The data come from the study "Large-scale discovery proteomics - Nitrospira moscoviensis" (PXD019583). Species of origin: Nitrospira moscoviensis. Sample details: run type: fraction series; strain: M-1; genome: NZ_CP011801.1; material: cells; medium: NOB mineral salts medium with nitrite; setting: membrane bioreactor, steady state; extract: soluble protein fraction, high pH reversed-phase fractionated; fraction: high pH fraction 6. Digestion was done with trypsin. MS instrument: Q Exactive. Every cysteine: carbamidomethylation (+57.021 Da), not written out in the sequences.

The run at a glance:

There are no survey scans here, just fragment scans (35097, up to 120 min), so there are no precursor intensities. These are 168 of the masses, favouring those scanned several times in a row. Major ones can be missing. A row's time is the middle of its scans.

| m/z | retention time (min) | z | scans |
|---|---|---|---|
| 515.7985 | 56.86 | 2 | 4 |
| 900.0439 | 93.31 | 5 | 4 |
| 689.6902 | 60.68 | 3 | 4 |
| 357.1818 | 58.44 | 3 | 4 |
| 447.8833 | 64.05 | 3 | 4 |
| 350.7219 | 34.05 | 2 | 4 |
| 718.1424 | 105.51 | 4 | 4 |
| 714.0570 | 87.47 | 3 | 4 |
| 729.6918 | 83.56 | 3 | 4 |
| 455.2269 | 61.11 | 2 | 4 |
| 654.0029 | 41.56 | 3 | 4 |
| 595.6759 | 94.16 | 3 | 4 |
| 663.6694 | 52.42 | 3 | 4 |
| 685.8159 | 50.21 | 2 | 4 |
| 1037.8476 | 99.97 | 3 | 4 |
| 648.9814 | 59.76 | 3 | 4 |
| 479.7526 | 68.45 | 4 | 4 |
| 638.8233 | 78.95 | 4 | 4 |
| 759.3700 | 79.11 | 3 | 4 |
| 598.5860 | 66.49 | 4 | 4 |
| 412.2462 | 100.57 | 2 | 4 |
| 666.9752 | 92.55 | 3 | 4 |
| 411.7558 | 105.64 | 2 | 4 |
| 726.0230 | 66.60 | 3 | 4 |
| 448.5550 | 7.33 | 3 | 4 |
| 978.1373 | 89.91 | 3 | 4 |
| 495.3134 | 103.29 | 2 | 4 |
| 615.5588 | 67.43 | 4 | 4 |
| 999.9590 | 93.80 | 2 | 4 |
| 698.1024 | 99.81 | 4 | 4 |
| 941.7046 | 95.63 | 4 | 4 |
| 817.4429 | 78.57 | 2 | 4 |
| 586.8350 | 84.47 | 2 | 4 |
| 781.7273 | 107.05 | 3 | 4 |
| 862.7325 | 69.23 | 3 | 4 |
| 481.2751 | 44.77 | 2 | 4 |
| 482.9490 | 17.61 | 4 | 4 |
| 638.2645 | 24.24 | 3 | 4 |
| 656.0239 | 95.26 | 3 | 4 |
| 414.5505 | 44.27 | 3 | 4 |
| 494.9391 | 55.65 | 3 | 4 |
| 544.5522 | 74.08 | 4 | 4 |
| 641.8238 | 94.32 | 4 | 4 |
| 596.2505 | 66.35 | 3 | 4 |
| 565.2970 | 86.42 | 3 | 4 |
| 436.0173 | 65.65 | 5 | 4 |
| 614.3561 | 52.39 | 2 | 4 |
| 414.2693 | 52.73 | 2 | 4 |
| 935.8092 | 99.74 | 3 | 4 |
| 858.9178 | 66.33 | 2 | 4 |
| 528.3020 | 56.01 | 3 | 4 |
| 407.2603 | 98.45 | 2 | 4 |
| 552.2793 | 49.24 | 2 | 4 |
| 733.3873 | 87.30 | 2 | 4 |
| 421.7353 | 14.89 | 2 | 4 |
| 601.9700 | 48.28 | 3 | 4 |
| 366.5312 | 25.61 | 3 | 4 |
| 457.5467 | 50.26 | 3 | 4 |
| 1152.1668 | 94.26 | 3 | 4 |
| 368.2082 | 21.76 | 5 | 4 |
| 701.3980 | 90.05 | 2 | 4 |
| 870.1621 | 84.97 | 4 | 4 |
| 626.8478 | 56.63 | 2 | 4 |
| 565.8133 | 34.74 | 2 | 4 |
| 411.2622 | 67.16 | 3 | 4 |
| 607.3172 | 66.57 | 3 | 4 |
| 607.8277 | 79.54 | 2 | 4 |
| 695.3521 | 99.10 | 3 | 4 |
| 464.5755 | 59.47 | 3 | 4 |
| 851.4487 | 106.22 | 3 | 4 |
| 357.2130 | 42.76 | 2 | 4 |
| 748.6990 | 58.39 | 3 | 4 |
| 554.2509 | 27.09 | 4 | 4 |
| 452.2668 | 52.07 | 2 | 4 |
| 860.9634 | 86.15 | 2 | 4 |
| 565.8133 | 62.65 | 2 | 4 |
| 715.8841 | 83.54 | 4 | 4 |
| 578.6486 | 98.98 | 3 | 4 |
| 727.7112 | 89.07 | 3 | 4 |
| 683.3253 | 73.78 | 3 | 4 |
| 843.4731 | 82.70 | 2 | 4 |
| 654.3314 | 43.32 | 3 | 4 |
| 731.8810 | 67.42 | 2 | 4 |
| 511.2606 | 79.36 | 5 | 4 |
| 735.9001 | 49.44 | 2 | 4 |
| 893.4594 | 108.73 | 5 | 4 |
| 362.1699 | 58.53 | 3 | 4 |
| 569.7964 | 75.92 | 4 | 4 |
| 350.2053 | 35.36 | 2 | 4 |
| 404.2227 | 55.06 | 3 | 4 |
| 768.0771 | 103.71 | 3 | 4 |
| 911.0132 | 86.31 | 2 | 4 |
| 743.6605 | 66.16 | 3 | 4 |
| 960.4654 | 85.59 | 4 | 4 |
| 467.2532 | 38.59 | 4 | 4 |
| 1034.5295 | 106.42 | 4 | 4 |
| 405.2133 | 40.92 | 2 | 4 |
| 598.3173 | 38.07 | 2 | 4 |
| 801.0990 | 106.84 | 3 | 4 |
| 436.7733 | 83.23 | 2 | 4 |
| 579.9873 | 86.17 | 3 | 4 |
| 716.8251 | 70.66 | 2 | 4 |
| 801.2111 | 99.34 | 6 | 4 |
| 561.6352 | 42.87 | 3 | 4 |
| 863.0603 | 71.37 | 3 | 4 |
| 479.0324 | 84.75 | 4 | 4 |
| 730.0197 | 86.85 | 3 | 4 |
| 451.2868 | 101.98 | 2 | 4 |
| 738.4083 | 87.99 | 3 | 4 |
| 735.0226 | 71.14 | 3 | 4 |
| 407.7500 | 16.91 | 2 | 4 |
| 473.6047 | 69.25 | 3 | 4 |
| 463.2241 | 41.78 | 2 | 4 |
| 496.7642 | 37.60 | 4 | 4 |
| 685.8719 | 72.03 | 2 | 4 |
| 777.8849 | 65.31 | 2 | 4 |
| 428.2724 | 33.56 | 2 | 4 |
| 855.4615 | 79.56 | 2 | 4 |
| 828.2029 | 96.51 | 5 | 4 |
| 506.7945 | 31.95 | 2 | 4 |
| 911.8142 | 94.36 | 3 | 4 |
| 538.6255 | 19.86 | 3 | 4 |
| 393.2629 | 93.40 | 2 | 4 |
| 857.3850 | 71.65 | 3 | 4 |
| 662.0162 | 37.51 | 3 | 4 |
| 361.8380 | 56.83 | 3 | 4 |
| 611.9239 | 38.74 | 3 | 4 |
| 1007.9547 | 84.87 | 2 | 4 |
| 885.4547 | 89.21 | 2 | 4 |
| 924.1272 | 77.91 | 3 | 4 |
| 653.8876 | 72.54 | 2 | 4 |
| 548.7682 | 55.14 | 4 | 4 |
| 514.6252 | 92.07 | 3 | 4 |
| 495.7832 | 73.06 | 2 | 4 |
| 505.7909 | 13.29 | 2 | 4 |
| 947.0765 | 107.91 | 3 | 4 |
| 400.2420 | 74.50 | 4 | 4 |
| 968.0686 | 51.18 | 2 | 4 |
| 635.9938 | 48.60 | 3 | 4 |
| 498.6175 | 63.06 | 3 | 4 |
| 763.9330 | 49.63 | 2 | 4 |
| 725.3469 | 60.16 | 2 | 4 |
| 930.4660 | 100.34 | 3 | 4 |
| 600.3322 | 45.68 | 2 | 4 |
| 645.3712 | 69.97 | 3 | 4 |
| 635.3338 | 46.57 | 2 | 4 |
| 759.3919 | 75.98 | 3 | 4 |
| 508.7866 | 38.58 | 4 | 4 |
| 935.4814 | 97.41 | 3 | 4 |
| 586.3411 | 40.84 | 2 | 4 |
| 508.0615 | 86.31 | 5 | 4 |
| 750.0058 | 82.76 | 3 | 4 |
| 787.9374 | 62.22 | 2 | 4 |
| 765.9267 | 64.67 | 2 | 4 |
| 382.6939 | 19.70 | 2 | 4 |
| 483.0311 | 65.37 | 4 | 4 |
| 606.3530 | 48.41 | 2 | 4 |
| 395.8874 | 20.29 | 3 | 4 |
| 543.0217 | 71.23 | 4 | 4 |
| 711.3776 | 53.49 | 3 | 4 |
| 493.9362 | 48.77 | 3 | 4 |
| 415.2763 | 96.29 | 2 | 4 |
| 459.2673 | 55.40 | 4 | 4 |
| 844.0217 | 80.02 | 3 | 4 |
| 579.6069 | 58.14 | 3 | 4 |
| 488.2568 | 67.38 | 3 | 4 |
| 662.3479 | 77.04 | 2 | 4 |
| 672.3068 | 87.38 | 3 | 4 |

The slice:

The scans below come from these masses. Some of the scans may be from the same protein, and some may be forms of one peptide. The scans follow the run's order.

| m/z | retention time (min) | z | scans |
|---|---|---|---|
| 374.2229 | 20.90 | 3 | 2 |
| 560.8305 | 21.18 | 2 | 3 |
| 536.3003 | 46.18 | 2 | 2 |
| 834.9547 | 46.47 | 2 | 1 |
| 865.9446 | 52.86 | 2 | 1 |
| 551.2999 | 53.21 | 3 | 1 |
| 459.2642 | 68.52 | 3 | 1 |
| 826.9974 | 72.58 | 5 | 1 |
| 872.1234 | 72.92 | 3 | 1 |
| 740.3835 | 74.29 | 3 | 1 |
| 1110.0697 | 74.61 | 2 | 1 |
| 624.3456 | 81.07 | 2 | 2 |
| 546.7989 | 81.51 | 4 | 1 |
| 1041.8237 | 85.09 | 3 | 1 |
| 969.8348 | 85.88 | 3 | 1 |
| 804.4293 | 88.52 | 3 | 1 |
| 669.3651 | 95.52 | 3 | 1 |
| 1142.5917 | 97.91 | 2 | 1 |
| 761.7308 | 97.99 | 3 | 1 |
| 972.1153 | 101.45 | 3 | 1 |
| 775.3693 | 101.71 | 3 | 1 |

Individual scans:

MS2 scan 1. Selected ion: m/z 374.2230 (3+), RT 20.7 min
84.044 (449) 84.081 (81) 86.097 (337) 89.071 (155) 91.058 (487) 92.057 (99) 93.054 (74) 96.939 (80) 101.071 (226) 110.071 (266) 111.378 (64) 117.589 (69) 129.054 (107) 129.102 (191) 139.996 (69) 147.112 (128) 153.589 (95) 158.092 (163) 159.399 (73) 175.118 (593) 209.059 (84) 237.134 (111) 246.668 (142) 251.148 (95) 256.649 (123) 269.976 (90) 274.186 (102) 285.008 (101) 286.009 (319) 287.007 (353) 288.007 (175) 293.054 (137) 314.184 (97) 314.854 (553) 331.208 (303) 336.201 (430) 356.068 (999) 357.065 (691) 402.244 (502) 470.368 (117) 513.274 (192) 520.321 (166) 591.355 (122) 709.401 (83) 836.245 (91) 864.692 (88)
Best match: VVHLAAQAGVR
Assignment confidence: 99%
Assigned peaks: 84.044 Imm-Q-17, 86.097 Imm-L/I, 101.071 Imm-Q, 110.071 Imm-H, 158.092 y1-17, 175.118 y1, 274.186 y2, 314.184 y3-17, 331.208 y3, 336.201 b3, 402.244 y4, 513.274 y5-17, 520.321 b5, 591.355 b6

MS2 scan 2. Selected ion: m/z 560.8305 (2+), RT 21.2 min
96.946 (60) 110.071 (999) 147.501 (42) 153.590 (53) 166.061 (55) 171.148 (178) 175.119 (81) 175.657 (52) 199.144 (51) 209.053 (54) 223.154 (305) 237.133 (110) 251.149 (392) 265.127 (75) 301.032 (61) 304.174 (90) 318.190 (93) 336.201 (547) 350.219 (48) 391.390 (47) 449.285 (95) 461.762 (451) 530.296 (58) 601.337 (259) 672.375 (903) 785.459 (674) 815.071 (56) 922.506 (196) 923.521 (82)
Best match: VVHLAAQAGVR
Assignment confidence: 99%
Assigned peaks: 110.071 Imm-H, 171.148 a2, 175.119 y1, 199.144 b2, 223.154 internal-HL-28, 237.133 internal-VH, 251.149 internal-HL, 318.190 b3-18, 336.201 b3, 350.219 internal-VHL, 449.285 b4, 461.762 y9^2, 530.296 y5, 601.337 y6, 672.375 y7, 785.459 y8, 922.506 y9

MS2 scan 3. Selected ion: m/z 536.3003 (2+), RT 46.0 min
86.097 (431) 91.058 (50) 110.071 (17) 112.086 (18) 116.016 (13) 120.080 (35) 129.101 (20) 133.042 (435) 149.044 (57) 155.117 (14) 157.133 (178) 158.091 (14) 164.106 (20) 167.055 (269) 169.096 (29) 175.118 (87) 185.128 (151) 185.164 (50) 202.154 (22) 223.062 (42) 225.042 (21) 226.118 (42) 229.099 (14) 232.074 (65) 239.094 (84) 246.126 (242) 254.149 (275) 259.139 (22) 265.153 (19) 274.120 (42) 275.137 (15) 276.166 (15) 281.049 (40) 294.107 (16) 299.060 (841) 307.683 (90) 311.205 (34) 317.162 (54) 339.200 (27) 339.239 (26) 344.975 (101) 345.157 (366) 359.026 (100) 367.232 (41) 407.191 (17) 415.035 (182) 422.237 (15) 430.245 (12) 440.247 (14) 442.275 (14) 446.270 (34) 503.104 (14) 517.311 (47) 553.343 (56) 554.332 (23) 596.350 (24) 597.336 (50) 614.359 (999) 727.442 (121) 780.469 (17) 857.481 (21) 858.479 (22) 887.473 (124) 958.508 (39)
Best match: LACIPAGLTR
Assignment confidence: 99%
Assigned peaks: 86.097 Imm-L/I, 112.086 Imm-R-17, 133.042 Imm-C(cam), 157.133 a2, 158.091 y1-17, 169.096 internal-PA, 175.118 y1, 185.128 b2, 226.118 internal-PAG, 232.074 internal-AC, 246.126 internal-CI-28, 259.139 y2-17, 274.120 internal-CI, 276.166 y2, 307.683 y6^2, 317.162 a3, 339.200 internal-IPAG, 345.157 b3, 440.247 internal-PAGLT, 446.270 y4, 517.311 y5, 596.350 y6-18, 597.336 y6-17, 614.359 y6, 727.442 y7, 887.473 y8, 958.508 y9

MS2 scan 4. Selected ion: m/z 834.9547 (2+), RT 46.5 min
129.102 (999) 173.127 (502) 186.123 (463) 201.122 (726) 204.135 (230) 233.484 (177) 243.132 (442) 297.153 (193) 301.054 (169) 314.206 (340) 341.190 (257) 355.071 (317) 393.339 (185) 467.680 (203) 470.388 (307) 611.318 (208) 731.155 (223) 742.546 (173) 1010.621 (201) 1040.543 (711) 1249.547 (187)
Best match: SILEGKPIEVFNHGK isolated at M+1
Assignment confidence: 90%
Assigned peaks: 129.102 y1-18, 173.127 a2, 186.123 y2-18, 201.122 b2, 204.135 y2, 314.206 b3, 341.190 y3, 1040.543 y9

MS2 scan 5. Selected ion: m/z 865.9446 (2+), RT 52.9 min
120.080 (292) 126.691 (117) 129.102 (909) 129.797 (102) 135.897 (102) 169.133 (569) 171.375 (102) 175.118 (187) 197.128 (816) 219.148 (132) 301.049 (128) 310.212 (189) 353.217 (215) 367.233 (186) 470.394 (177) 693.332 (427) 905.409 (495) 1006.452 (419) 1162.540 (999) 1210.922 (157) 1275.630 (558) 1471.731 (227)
Best match: MKPVIGVTPDFNAGER
Assignment confidence: 90%
Assigned peaks: 120.080 Imm-F, 169.133 internal-PV-28, 175.118 y1, 197.128 internal-PV, 310.212 internal-PVI, 367.233 internal-PVIG, 693.332 y6, 905.409 y8, 1006.452 y9, 1162.540 y11, 1275.630 y12, 1471.731 y14

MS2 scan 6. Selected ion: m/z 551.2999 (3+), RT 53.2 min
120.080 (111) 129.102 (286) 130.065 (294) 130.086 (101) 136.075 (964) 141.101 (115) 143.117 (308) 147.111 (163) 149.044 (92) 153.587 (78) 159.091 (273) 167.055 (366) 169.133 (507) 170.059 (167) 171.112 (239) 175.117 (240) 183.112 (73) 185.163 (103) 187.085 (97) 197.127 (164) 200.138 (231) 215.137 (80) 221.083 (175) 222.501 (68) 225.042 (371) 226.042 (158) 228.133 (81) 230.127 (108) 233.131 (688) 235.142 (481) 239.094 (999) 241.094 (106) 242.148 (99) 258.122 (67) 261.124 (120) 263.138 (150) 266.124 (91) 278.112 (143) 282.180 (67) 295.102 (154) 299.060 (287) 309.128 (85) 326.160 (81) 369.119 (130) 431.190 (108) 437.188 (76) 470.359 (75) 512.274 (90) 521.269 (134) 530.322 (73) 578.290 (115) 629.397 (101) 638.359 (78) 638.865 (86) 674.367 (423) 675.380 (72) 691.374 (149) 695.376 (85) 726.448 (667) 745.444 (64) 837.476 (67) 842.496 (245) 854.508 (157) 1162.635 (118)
Best match: VYNIGNHQPVELLR
Assignment confidence: 99%
Assigned peaks: 136.075 Imm-Y, 175.117 y1, 235.142 a2, 263.138 b2, 309.128 internal-GNH, 437.188 internal-GNHQ, 530.322 y4, 629.397 y5, 638.359 y11^2, 638.865 y11^2 iso1, 695.376 y12^2, 726.448 y6, 837.476 y7-17, 854.508 y7, 1162.635 y10

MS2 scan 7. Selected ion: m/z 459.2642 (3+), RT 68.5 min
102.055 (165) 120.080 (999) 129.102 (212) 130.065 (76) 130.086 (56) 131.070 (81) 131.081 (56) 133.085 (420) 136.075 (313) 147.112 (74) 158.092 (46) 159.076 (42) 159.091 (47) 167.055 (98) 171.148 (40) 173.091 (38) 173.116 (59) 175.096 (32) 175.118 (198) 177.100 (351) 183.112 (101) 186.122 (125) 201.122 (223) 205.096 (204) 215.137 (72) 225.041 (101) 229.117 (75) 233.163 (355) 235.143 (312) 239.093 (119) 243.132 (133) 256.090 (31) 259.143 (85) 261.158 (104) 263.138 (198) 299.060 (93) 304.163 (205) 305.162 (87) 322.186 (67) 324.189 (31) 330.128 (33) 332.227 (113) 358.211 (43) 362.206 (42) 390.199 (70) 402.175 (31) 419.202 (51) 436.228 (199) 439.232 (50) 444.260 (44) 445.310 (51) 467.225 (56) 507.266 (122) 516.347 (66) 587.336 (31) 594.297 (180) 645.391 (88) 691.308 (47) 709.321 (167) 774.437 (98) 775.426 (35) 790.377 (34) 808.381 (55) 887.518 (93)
Best match: FIEVLEEAIGKK
Assignment confidence: 99%
Assigned peaks: 102.055 Imm-E, 120.080 Imm-F, 129.102 y1-18, 130.086 y1-17, 147.112 y1, 233.163 a2, 261.158 b2, 330.128 internal-EEA, 332.227 y3, 362.206 a3, 390.199 b3, 444.260 y8^2, 445.310 y4, 516.347 y5, 645.391 y6, 774.437 y7, 887.518 y8
Likely also present: GFVYVVDSANFR, charge 3, m/z 458.56; its peaks: 175.118 y1, 205.096 b2, 304.163 b3, 322.186 y2, 436.228 y3, 467.225 b4, 507.266 y4, 594.297 y5, 709.321 y6

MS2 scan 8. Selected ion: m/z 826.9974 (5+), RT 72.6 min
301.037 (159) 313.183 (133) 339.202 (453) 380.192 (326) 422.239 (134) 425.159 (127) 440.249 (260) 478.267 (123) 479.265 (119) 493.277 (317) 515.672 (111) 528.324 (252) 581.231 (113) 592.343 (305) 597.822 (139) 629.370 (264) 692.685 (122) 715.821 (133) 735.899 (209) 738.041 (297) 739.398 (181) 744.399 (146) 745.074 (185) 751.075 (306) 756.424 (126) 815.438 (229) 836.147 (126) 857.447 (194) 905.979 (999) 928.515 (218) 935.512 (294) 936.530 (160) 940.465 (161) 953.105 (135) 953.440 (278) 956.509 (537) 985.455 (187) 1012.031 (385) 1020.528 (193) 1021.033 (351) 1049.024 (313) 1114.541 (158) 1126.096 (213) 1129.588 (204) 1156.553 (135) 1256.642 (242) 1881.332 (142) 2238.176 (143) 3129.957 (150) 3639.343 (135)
Best match: IEHLVYASSSSVYGGNTHMPFSIHDNVDHPVSLYAASK isolated at M+1
Assignment confidence: 55%
Assigned peaks: 380.192 b3, 493.277 b4, 592.343 b5, 739.398 y7, 935.512 y9, 953.105 y26^3, 953.440 y26^3 iso1, 1049.024 y19^2, 1114.541 y20^2, 1156.553 b11-18

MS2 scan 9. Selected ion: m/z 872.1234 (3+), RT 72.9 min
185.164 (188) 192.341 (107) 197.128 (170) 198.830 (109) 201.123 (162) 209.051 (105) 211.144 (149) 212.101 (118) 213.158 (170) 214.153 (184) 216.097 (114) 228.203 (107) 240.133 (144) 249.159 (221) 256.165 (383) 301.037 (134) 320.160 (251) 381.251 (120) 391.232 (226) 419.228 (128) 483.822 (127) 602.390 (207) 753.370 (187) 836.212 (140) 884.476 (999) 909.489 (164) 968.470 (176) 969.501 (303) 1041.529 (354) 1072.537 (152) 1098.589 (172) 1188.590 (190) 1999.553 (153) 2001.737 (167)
Best match: VGVYIGSGIGGLGSIEHYHDVLKDK isolated at M+1
Assignment confidence: 60%
Assigned peaks: 256.165 b3, 320.160 internal-GVY, 391.232 a4, 419.228 b4, 602.390 y5, 969.501 y18^2, 1041.529 y20^2

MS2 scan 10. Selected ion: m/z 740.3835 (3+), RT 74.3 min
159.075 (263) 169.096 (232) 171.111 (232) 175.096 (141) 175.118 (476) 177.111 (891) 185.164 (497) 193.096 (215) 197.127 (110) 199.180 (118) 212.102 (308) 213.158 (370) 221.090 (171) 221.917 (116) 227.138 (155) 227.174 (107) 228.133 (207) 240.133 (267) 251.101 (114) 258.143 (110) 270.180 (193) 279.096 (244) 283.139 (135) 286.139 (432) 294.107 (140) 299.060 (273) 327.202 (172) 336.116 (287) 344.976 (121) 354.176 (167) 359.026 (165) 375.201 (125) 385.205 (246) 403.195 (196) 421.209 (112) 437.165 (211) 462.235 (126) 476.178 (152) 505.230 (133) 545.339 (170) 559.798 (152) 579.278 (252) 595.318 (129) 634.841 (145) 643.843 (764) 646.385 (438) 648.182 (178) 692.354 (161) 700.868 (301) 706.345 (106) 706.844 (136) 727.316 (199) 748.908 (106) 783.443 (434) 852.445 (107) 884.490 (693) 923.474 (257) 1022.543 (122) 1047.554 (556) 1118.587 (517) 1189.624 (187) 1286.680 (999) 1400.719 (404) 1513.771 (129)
Best match: TGYDGIVINPAAYTHTSVAIR
Assignment confidence: 99%
Assigned peaks: 159.075 b2, 169.096 internal-PA, 171.111 internal-GI, 175.118 y1, 185.164 internal-IV-28, 193.096 internal-GY-28, 212.102 internal-NP, 213.158 internal-IV, 221.090 internal-GY, 228.133 internal-IN, 240.133 internal-PAA, 251.101 internal-YD-28, 258.143 internal-SVA, 270.180 internal-GIV, 279.096 internal-YD, 283.139 internal-NPA, 286.139 internal-DGI, 327.202 internal-VIN, 336.116 internal-GYD, 354.176 internal-NPAA, 385.205 internal-DGIV, 403.195 internal-PAAY, 437.165 b4, 476.178 b5-18, 545.339 y5, 559.798 y10^2, 595.318 y11^2, 634.841 y12-18^2, 643.843 y12^2, 646.385 y6, 692.354 y13-17^2, 700.868 y13^2, 783.443 y7, 884.490 y8, 1047.554 y9, 1118.587 y10, 1189.624 y11, 1286.680 y12, 1400.719 y13

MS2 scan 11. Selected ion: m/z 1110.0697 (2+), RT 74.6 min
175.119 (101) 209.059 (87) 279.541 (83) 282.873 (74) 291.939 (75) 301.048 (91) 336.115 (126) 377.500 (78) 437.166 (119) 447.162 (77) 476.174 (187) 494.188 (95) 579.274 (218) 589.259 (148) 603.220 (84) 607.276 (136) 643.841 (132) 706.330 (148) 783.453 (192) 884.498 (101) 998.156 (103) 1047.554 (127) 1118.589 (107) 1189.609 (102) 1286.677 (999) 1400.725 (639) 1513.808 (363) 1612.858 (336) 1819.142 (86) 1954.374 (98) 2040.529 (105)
The same neutral mass as scan 10, at another charge and at about the same time. Recurring here: scan 10's y7, y8, y9, y10, y11, y12, y12^2 and y13.
Best match: TGYDGIVINPAAYTHTSVAIR
Assignment confidence: 99%
Assigned peaks: 175.119 y1, 336.115 internal-GYD, 437.166 b4, 476.174 b5-18, 494.188 b5, 579.274 a6, 589.259 b6-18, 607.276 b6, 643.841 y12^2, 706.330 b7, 783.453 y7, 884.498 y8, 1047.554 y9, 1118.589 y10, 1189.609 y11, 1286.677 y12, 1400.725 y13, 1513.808 y14, 1612.858 y15

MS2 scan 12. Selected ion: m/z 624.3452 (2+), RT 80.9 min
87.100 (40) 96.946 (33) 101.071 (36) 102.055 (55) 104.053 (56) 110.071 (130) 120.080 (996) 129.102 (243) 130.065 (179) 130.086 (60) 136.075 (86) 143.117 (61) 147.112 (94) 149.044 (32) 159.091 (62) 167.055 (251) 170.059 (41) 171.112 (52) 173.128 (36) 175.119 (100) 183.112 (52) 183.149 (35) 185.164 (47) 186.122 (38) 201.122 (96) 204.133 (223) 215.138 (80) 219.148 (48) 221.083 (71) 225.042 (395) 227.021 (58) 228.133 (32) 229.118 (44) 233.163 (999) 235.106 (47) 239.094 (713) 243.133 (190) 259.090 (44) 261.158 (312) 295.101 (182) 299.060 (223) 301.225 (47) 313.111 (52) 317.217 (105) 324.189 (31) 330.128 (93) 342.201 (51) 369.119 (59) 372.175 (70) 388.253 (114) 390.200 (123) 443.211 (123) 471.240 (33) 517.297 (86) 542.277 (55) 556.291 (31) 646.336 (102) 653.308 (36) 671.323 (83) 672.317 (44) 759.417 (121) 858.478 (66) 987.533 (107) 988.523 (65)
Relative to scan 7, the neutral mass is about 128.09 Da lighter. Recurring here: that scan's b2, b3 and y1. Shifted by that mass: scan 7's y3 to 204.133 (y2 here), y4 to 317.217 (y3 here), y5 to 388.253 (y4 here), y6 to 517.297 (y5 here), y7 to 646.336 (y6 here).
Best match: FIEVLEEAIGK
Assignment confidence: 99%
Assigned peaks: 102.055 Imm-E, 120.080 Imm-F, 129.102 y1-18, 130.086 y1-17, 143.117 internal-IG-28, 147.112 y1, 171.112 internal-IG, 186.122 y2-18, 201.122 internal-EV-28, 204.133 y2, 215.138 internal-IE-28, 229.118 internal-EV, 233.163 a2, 243.133 internal-IE, 259.090 internal-EE, 261.158 b2, 317.217 y3, 324.189 internal-IEV-18, 330.128 internal-EEA, 342.201 internal-IEV, 372.175 internal-LEE, 388.253 y4, 390.200 b3, 443.211 internal-LEEA, 471.240 internal-EVLE, 517.297 y5, 646.336 y6, 759.417 y7, 987.533 y9

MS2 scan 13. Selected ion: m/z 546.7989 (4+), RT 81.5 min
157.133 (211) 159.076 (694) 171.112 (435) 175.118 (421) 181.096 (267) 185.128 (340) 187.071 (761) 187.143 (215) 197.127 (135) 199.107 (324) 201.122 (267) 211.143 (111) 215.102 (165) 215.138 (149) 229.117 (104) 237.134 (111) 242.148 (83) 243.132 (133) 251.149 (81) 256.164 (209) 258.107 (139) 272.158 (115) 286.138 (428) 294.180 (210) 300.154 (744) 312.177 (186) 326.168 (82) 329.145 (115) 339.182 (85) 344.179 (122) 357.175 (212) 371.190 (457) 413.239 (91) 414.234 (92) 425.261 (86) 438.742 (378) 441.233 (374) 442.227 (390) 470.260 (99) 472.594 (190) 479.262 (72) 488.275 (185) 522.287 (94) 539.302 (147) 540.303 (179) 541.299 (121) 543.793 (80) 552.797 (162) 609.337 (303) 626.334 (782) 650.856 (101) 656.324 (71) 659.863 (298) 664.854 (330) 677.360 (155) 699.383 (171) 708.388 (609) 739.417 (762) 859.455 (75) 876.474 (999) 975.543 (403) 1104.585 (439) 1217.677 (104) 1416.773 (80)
Best match: DALAAVDLPTIEVHLSNIHR
Assignment confidence: 99%
Assigned peaks: 157.133 internal-AL-28, 159.076 a2, 171.112 internal-AV, 175.118 y1, 181.096 internal-PT-18, 185.128 internal-AL, 187.071 b2, 187.143 internal-TI-28, 197.127 internal-TI-18, 199.107 internal-PT, 201.122 internal-LS, 211.143 internal-LP, 215.102 internal-VD, 215.138 internal-TI, 229.117 internal-DL, 237.134 internal-VH, 242.148 internal-AAV, 243.132 internal-IE, 251.149 internal-HL, 256.164 internal-ALA, 272.158 a3, 286.138 internal-AVD, 300.154 b3, 312.177 y2, 326.168 internal-DLP, 344.179 internal-TIE, 357.175 internal-AAVD, 371.190 b4, 414.234 a5, 425.261 y3, 438.742 y7^2, 441.233 internal-PTIE, 442.227 b5, 472.594 y12^3, 479.262 internal-IEVH, 488.275 y8^2, 539.302 y4, 540.303 internal-PTIEV, 541.299 b6, 543.793 y9-18^2, 552.797 y9^2, 609.337 y10^2, 626.334 y5, 650.856 y11-18^2, 656.324 b7, 659.863 y11^2, 677.360 internal-PTIEVH, 699.383 y12-18^2, 708.388 y12^2, 739.417 y6, 859.455 y7-17, 876.474 y7, 975.543 y8, 1104.585 y9, 1217.677 y10

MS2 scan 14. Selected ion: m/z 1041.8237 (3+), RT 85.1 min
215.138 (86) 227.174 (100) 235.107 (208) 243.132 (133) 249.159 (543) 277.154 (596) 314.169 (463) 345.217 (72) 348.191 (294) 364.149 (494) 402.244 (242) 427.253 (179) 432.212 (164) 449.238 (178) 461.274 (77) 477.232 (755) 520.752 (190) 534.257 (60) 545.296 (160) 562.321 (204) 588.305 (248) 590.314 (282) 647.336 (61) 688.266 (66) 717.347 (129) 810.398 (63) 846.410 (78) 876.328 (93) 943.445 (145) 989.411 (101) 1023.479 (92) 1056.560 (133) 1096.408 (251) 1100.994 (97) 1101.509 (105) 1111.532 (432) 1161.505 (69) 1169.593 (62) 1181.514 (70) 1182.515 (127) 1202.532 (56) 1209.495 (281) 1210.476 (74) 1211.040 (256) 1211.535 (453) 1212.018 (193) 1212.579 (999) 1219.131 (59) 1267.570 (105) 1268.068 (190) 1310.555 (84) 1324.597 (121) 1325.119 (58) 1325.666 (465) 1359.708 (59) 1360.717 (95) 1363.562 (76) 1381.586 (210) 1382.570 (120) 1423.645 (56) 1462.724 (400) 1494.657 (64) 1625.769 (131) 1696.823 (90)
Best match: IYAELIGYGMNSDAYHITAPPEEGEGAVR
Assignment confidence: 99%
Assigned peaks: 215.138 internal-IT, 227.174 internal-LI, 235.107 internal-YA, 243.132 internal-EL, 249.159 a2, 277.154 b2, 314.169 internal-AEL, 348.191 b3, 364.149 internal-YAE, 402.244 y4, 427.253 internal-AELI, 449.238 a4, 477.232 b4, 520.752 y10^2, 562.321 a5, 588.305 y6, 590.314 b5, 717.347 y7, 943.445 y9, 1023.479 y10-17, 1100.994 y21^2, 1111.532 b10, 1182.515 y22^2, 1202.532 y23-17^2, 1211.040 y23^2, 1211.535 y23^2 iso1, 1212.579 y12, 1267.570 y24^2, 1268.068 y24^2 iso1, 1325.666 y13, 1462.724 y14, 1625.769 y15, 1696.823 y16

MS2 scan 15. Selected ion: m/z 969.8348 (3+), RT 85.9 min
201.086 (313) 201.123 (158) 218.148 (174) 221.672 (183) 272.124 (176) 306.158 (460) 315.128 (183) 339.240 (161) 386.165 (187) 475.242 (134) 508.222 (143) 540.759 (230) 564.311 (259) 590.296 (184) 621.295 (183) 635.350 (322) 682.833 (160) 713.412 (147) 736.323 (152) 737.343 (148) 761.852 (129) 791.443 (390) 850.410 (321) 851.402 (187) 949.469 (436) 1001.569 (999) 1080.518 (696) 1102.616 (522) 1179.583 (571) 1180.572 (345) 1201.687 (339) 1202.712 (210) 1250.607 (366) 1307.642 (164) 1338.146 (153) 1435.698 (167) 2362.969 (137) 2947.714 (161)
Best match: LIQHGDADVMVAGGAEAAVTPLGVAGFAAAK
Assignment confidence: 99%
Assigned peaks: 201.086 internal-AE, 201.123 y2-17, 218.148 y2, 272.124 internal-AEA, 315.128 internal-GGAE, 475.242 b9^2, 540.759 b10^2, 564.311 y6, 590.296 b11^2, 635.350 y7, 682.833 b14^2, 791.443 y9, 850.410 b8, 949.469 b9, 1001.569 y11, 1080.518 b10, 1102.616 y12, 1179.583 b11, 1201.687 y13, 1250.607 b12, 1307.642 b13, 1435.698 b15

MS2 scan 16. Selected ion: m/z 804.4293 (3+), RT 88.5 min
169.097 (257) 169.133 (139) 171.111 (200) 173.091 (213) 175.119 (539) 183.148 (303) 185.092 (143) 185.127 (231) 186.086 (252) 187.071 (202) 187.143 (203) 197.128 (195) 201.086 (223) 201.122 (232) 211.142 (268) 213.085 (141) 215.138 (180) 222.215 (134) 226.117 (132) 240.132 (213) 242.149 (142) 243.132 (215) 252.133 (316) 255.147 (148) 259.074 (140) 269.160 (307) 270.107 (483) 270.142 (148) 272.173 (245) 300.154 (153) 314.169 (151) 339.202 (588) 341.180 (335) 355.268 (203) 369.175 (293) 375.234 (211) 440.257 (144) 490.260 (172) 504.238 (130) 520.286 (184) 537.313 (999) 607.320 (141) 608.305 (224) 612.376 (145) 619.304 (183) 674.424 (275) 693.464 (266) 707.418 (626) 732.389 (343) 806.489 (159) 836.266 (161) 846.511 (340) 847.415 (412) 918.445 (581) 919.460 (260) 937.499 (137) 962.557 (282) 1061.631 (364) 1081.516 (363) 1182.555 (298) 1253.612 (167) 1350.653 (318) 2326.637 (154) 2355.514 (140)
Best match: KLLPLQPGDVPATYADIEDLSR
Assignment confidence: 99%
Assigned peaks: 169.133 b3-18^2, 175.119 y1, 252.133 internal-PAT-18, 270.107 internal-PGD, 270.142 internal-PAT, 300.154 internal-ADI, 339.202 internal-PLQ, 355.268 b3, 369.175 internal-PGDV, 375.234 y3, 490.260 y4, 608.305 internal-PLQPGD, 619.304 y5, 693.464 b6, 732.389 y6, 847.415 y7, 918.445 y8, 962.557 b9, 1061.631 b10, 1081.516 y9, 1182.555 y10, 1253.612 y11, 1350.653 y12

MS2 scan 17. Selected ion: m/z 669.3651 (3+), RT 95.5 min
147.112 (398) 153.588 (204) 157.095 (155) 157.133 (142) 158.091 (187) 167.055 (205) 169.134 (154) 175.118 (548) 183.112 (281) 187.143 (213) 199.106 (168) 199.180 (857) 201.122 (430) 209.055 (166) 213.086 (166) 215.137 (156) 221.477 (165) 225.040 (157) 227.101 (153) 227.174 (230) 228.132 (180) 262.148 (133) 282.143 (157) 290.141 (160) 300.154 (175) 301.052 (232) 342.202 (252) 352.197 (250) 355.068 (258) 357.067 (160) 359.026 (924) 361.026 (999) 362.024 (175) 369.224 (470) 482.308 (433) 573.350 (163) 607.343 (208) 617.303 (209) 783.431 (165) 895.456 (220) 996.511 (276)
Best match: LLDGVDGLLLTGSGPDLPPR isolated at M+1
Assignment confidence: 90%
Assigned peaks: 158.091 y1-17, 175.118 y1, 199.180 a2, 227.174 b2, 342.202 b3, 352.197 y3-17, 369.224 y3, 482.308 y4, 783.431 b8, 895.456 y9, 996.511 y10

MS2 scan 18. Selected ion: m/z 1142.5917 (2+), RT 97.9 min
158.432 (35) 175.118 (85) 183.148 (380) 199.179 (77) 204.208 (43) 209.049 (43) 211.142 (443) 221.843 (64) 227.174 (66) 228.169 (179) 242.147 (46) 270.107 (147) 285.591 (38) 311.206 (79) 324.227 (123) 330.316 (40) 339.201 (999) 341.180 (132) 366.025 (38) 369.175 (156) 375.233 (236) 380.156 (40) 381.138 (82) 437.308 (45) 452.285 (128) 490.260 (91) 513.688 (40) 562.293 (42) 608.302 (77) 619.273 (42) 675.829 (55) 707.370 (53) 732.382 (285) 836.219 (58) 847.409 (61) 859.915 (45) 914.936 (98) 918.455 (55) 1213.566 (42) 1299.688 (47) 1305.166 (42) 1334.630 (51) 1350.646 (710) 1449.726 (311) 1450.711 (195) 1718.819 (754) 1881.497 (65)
Best match: LLPLQPGDVPATYADIEDLSR isolated at M+1
Assignment confidence: 98%
Assigned peaks: 175.118 y1, 183.148 internal-LP-28, 199.179 a2, 211.142 internal-LP, 227.174 b2, 242.147 internal-LQ, 270.107 internal-PGD, 324.227 b3, 339.201 internal-PLQ, 369.175 internal-PGDV, 375.233 y3, 437.308 b4, 452.285 internal-LPLQ, 490.260 y4, 608.302 internal-PLQPGD, 619.273 internal-PATYAD, 675.829 y12^2, 732.382 y6, 847.409 y7, 859.915 y16^2, 914.936 y17-18^2, 918.455 y8, 1350.646 y12, 1449.726 y13, 1718.819 y16

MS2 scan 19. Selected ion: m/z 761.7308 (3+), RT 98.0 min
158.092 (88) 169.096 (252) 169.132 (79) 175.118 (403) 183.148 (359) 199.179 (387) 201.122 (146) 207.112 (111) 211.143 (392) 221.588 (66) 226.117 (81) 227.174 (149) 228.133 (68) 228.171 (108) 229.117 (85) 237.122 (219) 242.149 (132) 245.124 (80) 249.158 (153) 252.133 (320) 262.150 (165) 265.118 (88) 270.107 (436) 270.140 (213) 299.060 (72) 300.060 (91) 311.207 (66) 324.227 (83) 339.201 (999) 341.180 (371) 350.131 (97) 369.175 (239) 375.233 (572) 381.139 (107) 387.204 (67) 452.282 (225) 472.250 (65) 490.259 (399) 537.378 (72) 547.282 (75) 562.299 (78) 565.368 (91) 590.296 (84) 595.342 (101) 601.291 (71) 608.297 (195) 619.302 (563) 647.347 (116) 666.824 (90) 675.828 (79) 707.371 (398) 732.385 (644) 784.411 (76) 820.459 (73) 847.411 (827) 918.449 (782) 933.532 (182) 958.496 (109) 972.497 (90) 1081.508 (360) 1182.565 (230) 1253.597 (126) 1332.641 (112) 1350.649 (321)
Relative to scan 16, the neutral mass is about 128.10 Da lighter. The peaks in common include that scan's y5, y6, y7, y8, y9, y10, y11 and y12. Shifted by that mass: scan 16's b3 to 227.174 (b2 here), b6 to 565.368 (b5 here), b10 to 933.532 (b9 here).
Best match: LLPLQPGDVPATYADIEDLSR
Assignment confidence: 99%
Assigned peaks: 158.092 y1-17, 169.096 internal-PA, 175.118 y1, 183.148 internal-LP-28, 199.179 a2, 201.122 internal-LS, 211.143 internal-LP, 226.117 internal-QP, 227.174 b2, 229.117 internal-DI, 237.122 y4-17^2, 242.149 internal-LQ, 245.124 y2-17, 262.150 y2, 265.118 internal-TY, 270.107 internal-PGD, 324.227 b3, 339.201 internal-PLQ, 350.131 internal-YAD, 369.175 internal-PGDV, 375.233 y3, 452.282 internal-LPLQ, 472.250 y4-18, 490.259 y4, 565.368 b5, 601.291 y5-18, 608.297 internal-PLQPGD, 619.302 y5, 666.824 y12-18^2, 675.828 y12^2, 732.385 y6, 847.411 y7, 918.449 y8, 933.532 b9, 1081.508 y9, 1182.565 y10, 1253.597 y11, 1332.641 y12-18, 1350.649 y12

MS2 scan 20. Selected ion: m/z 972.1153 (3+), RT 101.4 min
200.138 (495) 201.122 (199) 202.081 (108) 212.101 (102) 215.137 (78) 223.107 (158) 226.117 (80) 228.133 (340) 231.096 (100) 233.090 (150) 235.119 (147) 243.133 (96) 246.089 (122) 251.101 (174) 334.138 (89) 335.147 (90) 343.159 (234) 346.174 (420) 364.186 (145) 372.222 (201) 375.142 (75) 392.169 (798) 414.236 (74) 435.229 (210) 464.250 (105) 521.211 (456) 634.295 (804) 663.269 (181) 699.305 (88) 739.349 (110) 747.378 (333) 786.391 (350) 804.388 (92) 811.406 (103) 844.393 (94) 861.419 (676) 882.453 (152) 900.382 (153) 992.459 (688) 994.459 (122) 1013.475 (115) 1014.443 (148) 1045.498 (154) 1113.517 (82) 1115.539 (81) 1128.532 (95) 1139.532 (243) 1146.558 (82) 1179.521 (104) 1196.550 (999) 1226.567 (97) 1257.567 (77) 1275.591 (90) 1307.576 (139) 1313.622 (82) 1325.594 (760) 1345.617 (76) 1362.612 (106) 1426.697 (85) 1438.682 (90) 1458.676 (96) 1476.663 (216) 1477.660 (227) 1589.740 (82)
Best match: YSLVNPHAYTESNIEGFMNILEGCR
Assignment confidence: 99%
Assigned peaks: 200.138 internal-NI-28, 201.122 internal-SL, 202.081 internal-SN, 212.101 internal-NP, 215.137 internal-IE-28, 223.107 a2, 228.133 internal-NI, 231.096 internal-TE, 233.090 b2-18, 235.119 internal-PH, 243.133 internal-IE, 246.089 internal-MN, 251.101 b2, 334.138 internal-EGF, 335.147 y2, 346.174 b3-18, 364.186 b3, 375.142 y3-17, 392.169 y3, 414.236 internal-SLVN, 521.211 y4, 634.295 y5, 699.305 internal-PHAYTE, 747.378 y6, 811.406 b7, 844.393 y7-17, 861.419 y7, 882.453 b8, 992.459 y8, 1045.498 b9, 1128.532 b10-18, 1139.532 y9, 1146.558 b10, 1179.521 y10-17, 1196.550 y10, 1226.567 y21^2, 1257.567 b11-18, 1275.591 b11, 1307.576 y11-18, 1325.594 y11, 1345.617 b12-17, 1362.612 b12, 1438.682 y12, 1458.676 b13-18, 1476.663 b13, 1477.660 b13 iso1, 1589.740 b14

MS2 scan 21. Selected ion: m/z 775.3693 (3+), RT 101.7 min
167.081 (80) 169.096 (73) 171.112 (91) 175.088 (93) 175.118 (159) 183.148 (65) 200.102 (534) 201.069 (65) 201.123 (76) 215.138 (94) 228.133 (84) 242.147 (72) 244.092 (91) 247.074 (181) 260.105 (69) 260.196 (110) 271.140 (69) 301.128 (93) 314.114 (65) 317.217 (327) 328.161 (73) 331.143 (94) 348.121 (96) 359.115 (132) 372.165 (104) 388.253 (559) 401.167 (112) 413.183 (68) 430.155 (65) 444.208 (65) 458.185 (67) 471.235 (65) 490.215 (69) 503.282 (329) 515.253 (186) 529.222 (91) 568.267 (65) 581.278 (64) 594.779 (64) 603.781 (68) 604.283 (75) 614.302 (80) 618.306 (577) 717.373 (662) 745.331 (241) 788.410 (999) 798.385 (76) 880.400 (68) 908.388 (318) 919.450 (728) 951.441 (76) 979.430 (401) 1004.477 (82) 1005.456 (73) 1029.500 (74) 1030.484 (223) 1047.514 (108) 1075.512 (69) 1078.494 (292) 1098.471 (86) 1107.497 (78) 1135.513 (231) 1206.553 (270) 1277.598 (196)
Best match: MDTFIHYAVGAAQMAVDDAGLK
Assignment confidence: 99%
Assigned peaks: 171.112 internal-AV, 200.102 internal-AQ, 228.133 internal-AVG, 242.147 internal-AGL, 244.092 internal-DAG, 247.074 b2, 260.105 internal-QM, 260.196 y2, 271.140 internal-AAQ, 301.128 internal-HY, 317.217 y3, 328.161 internal-GAAQ, 331.143 internal-AQM, 348.121 b3, 372.165 internal-HYA, 388.253 y4, 401.167 internal-AVDD, 471.235 internal-HYAV, 490.215 b8^2, 503.282 y5, 515.253 y10-18^2, 568.267 b10^2, 594.779 b11-18^2, 603.781 b11^2, 604.283 b11^2 iso1, 618.306 y6, 717.373 y7, 745.331 b6, 788.410 y8, 880.400 a7, 908.388 b7, 919.450 y9, 979.430 b8, 1029.500 y10-18, 1030.484 y10-17, 1047.514 y10, 1078.494 b9, 1135.513 b10, 1206.553 b11, 1277.598 b12

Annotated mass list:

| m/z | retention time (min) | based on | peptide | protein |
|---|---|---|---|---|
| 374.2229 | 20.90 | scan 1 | VVHLAAQAGVR | Putative 37.6 kDa protein in cld 5'region (A0A0K2GJV1) |
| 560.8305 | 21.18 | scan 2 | VVHLAAQAGVR | Putative 37.6 kDa protein in cld 5'region (A0A0K2GJV1) |
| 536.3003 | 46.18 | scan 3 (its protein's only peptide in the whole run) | LACIPAGLTR | Lipoprotein (A0A0K2G908) (rests on one peptide) |
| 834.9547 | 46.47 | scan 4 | SILEGKPIEVFNHGK isolated at M+1 | Putative 37.6 kDa protein in cld 5'region (A0A0K2GJV1) |
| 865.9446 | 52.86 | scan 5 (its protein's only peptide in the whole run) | MKPVIGVTPDFNAGER | gamma-glutamyl-gamma-aminobutyrate hydrolase (A0A0K2G6R9) (rests on one peptide) |
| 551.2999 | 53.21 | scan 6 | VYNIGNHQPVELLR | Putative 37.6 kDa protein in cld 5'region (A0A0K2GJV1) |
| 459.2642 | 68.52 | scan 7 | FIEVLEEAIGKK | Putative 37.6 kDa protein in cld 5'region (A0A0K2GJV1) |
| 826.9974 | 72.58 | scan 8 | IEHLVYASSSSVYGGNTHMPFSIHDNVDHPVSLYAASK isolated at M+1 (uncertain) | Putative 37.6 kDa protein in cld 5'region (A0A0K2GJV1), if the peptide is right |
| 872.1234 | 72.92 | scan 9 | VGVYIGSGIGGLGSIEHYHDVLKDK isolated at M+1 (uncertain) | fabF, if the peptide is right |
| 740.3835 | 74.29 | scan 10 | TGYDGIVINPAAYTHTSVAIR | aroQ |
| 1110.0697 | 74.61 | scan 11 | TGYDGIVINPAAYTHTSVAIR | aroQ |
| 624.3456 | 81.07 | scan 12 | FIEVLEEAIGK | Putative 37.6 kDa protein in cld 5'region (A0A0K2GJV1) |
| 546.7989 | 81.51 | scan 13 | DALAAVDLPTIEVHLSNIHR | aroQ |
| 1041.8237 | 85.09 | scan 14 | IYAELIGYGMNSDAYHITAPPEEGEGAVR | fabF |
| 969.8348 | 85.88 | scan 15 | LIQHGDADVMVAGGAEAAVTPLGVAGFAAAK | fabF |
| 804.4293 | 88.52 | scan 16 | KLLPLQPGDVPATYADIEDLSR | Putative 37.6 kDa protein in cld 5'region (A0A0K2GJV1) |
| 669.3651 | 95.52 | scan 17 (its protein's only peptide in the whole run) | LLDGVDGLLLTGSGPDLPPR isolated at M+1 | gamma-glutamyl-gamma-aminobutyrate hydrolase (A0A0K2G6R9) (rests on one peptide) |
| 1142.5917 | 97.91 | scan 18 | LLPLQPGDVPATYADIEDLSR isolated at M+1 | Putative 37.6 kDa protein in cld 5'region (A0A0K2GJV1) |
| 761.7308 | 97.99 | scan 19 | LLPLQPGDVPATYADIEDLSR | Putative 37.6 kDa protein in cld 5'region (A0A0K2GJV1) |
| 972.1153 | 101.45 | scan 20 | YSLVNPHAYTESNIEGFMNILEGCR | Putative 37.6 kDa protein in cld 5'region (A0A0K2GJV1) |
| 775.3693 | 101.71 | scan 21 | MDTFIHYAVGAAQMAVDDAGLK | fabF |

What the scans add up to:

- Scans 1, 2, 4, 6, 7, 12, 16, 18, 19 and 20: 8 peptides of Putative 37.6 kDa protein in cld 5'region (NITMOv2_4523, A0A0K2GJV1). These scans cover residues 85-120, 204-218, 263-288 and 292-313 of its 340 residues. Scan 8 may belong here too.
- Scans 5 and 17: 2 peptides of gamma-glutamyl-gamma-aminobutyrate hydrolase (NITMOv2_0185, A0A0K2G6R9). These scans cover residues 1-16 and 58-77 of its 246 residues.
- Scans 10, 11 and 13: 2 peptides of 3-dehydroquinate dehydratase (aroQ, A0A0K2GD24). These scans cover residues 66-106 of its 165 residues.
- Scans 14, 15 and 21: 3 peptides of 3-oxoacyl-[acyl-carrier-protein] synthase 2 (fabF, A0A0K2G906). These scans cover residues 74-95, 180-210 and 257-285 of its 416 residues. Scan 9 may belong here too.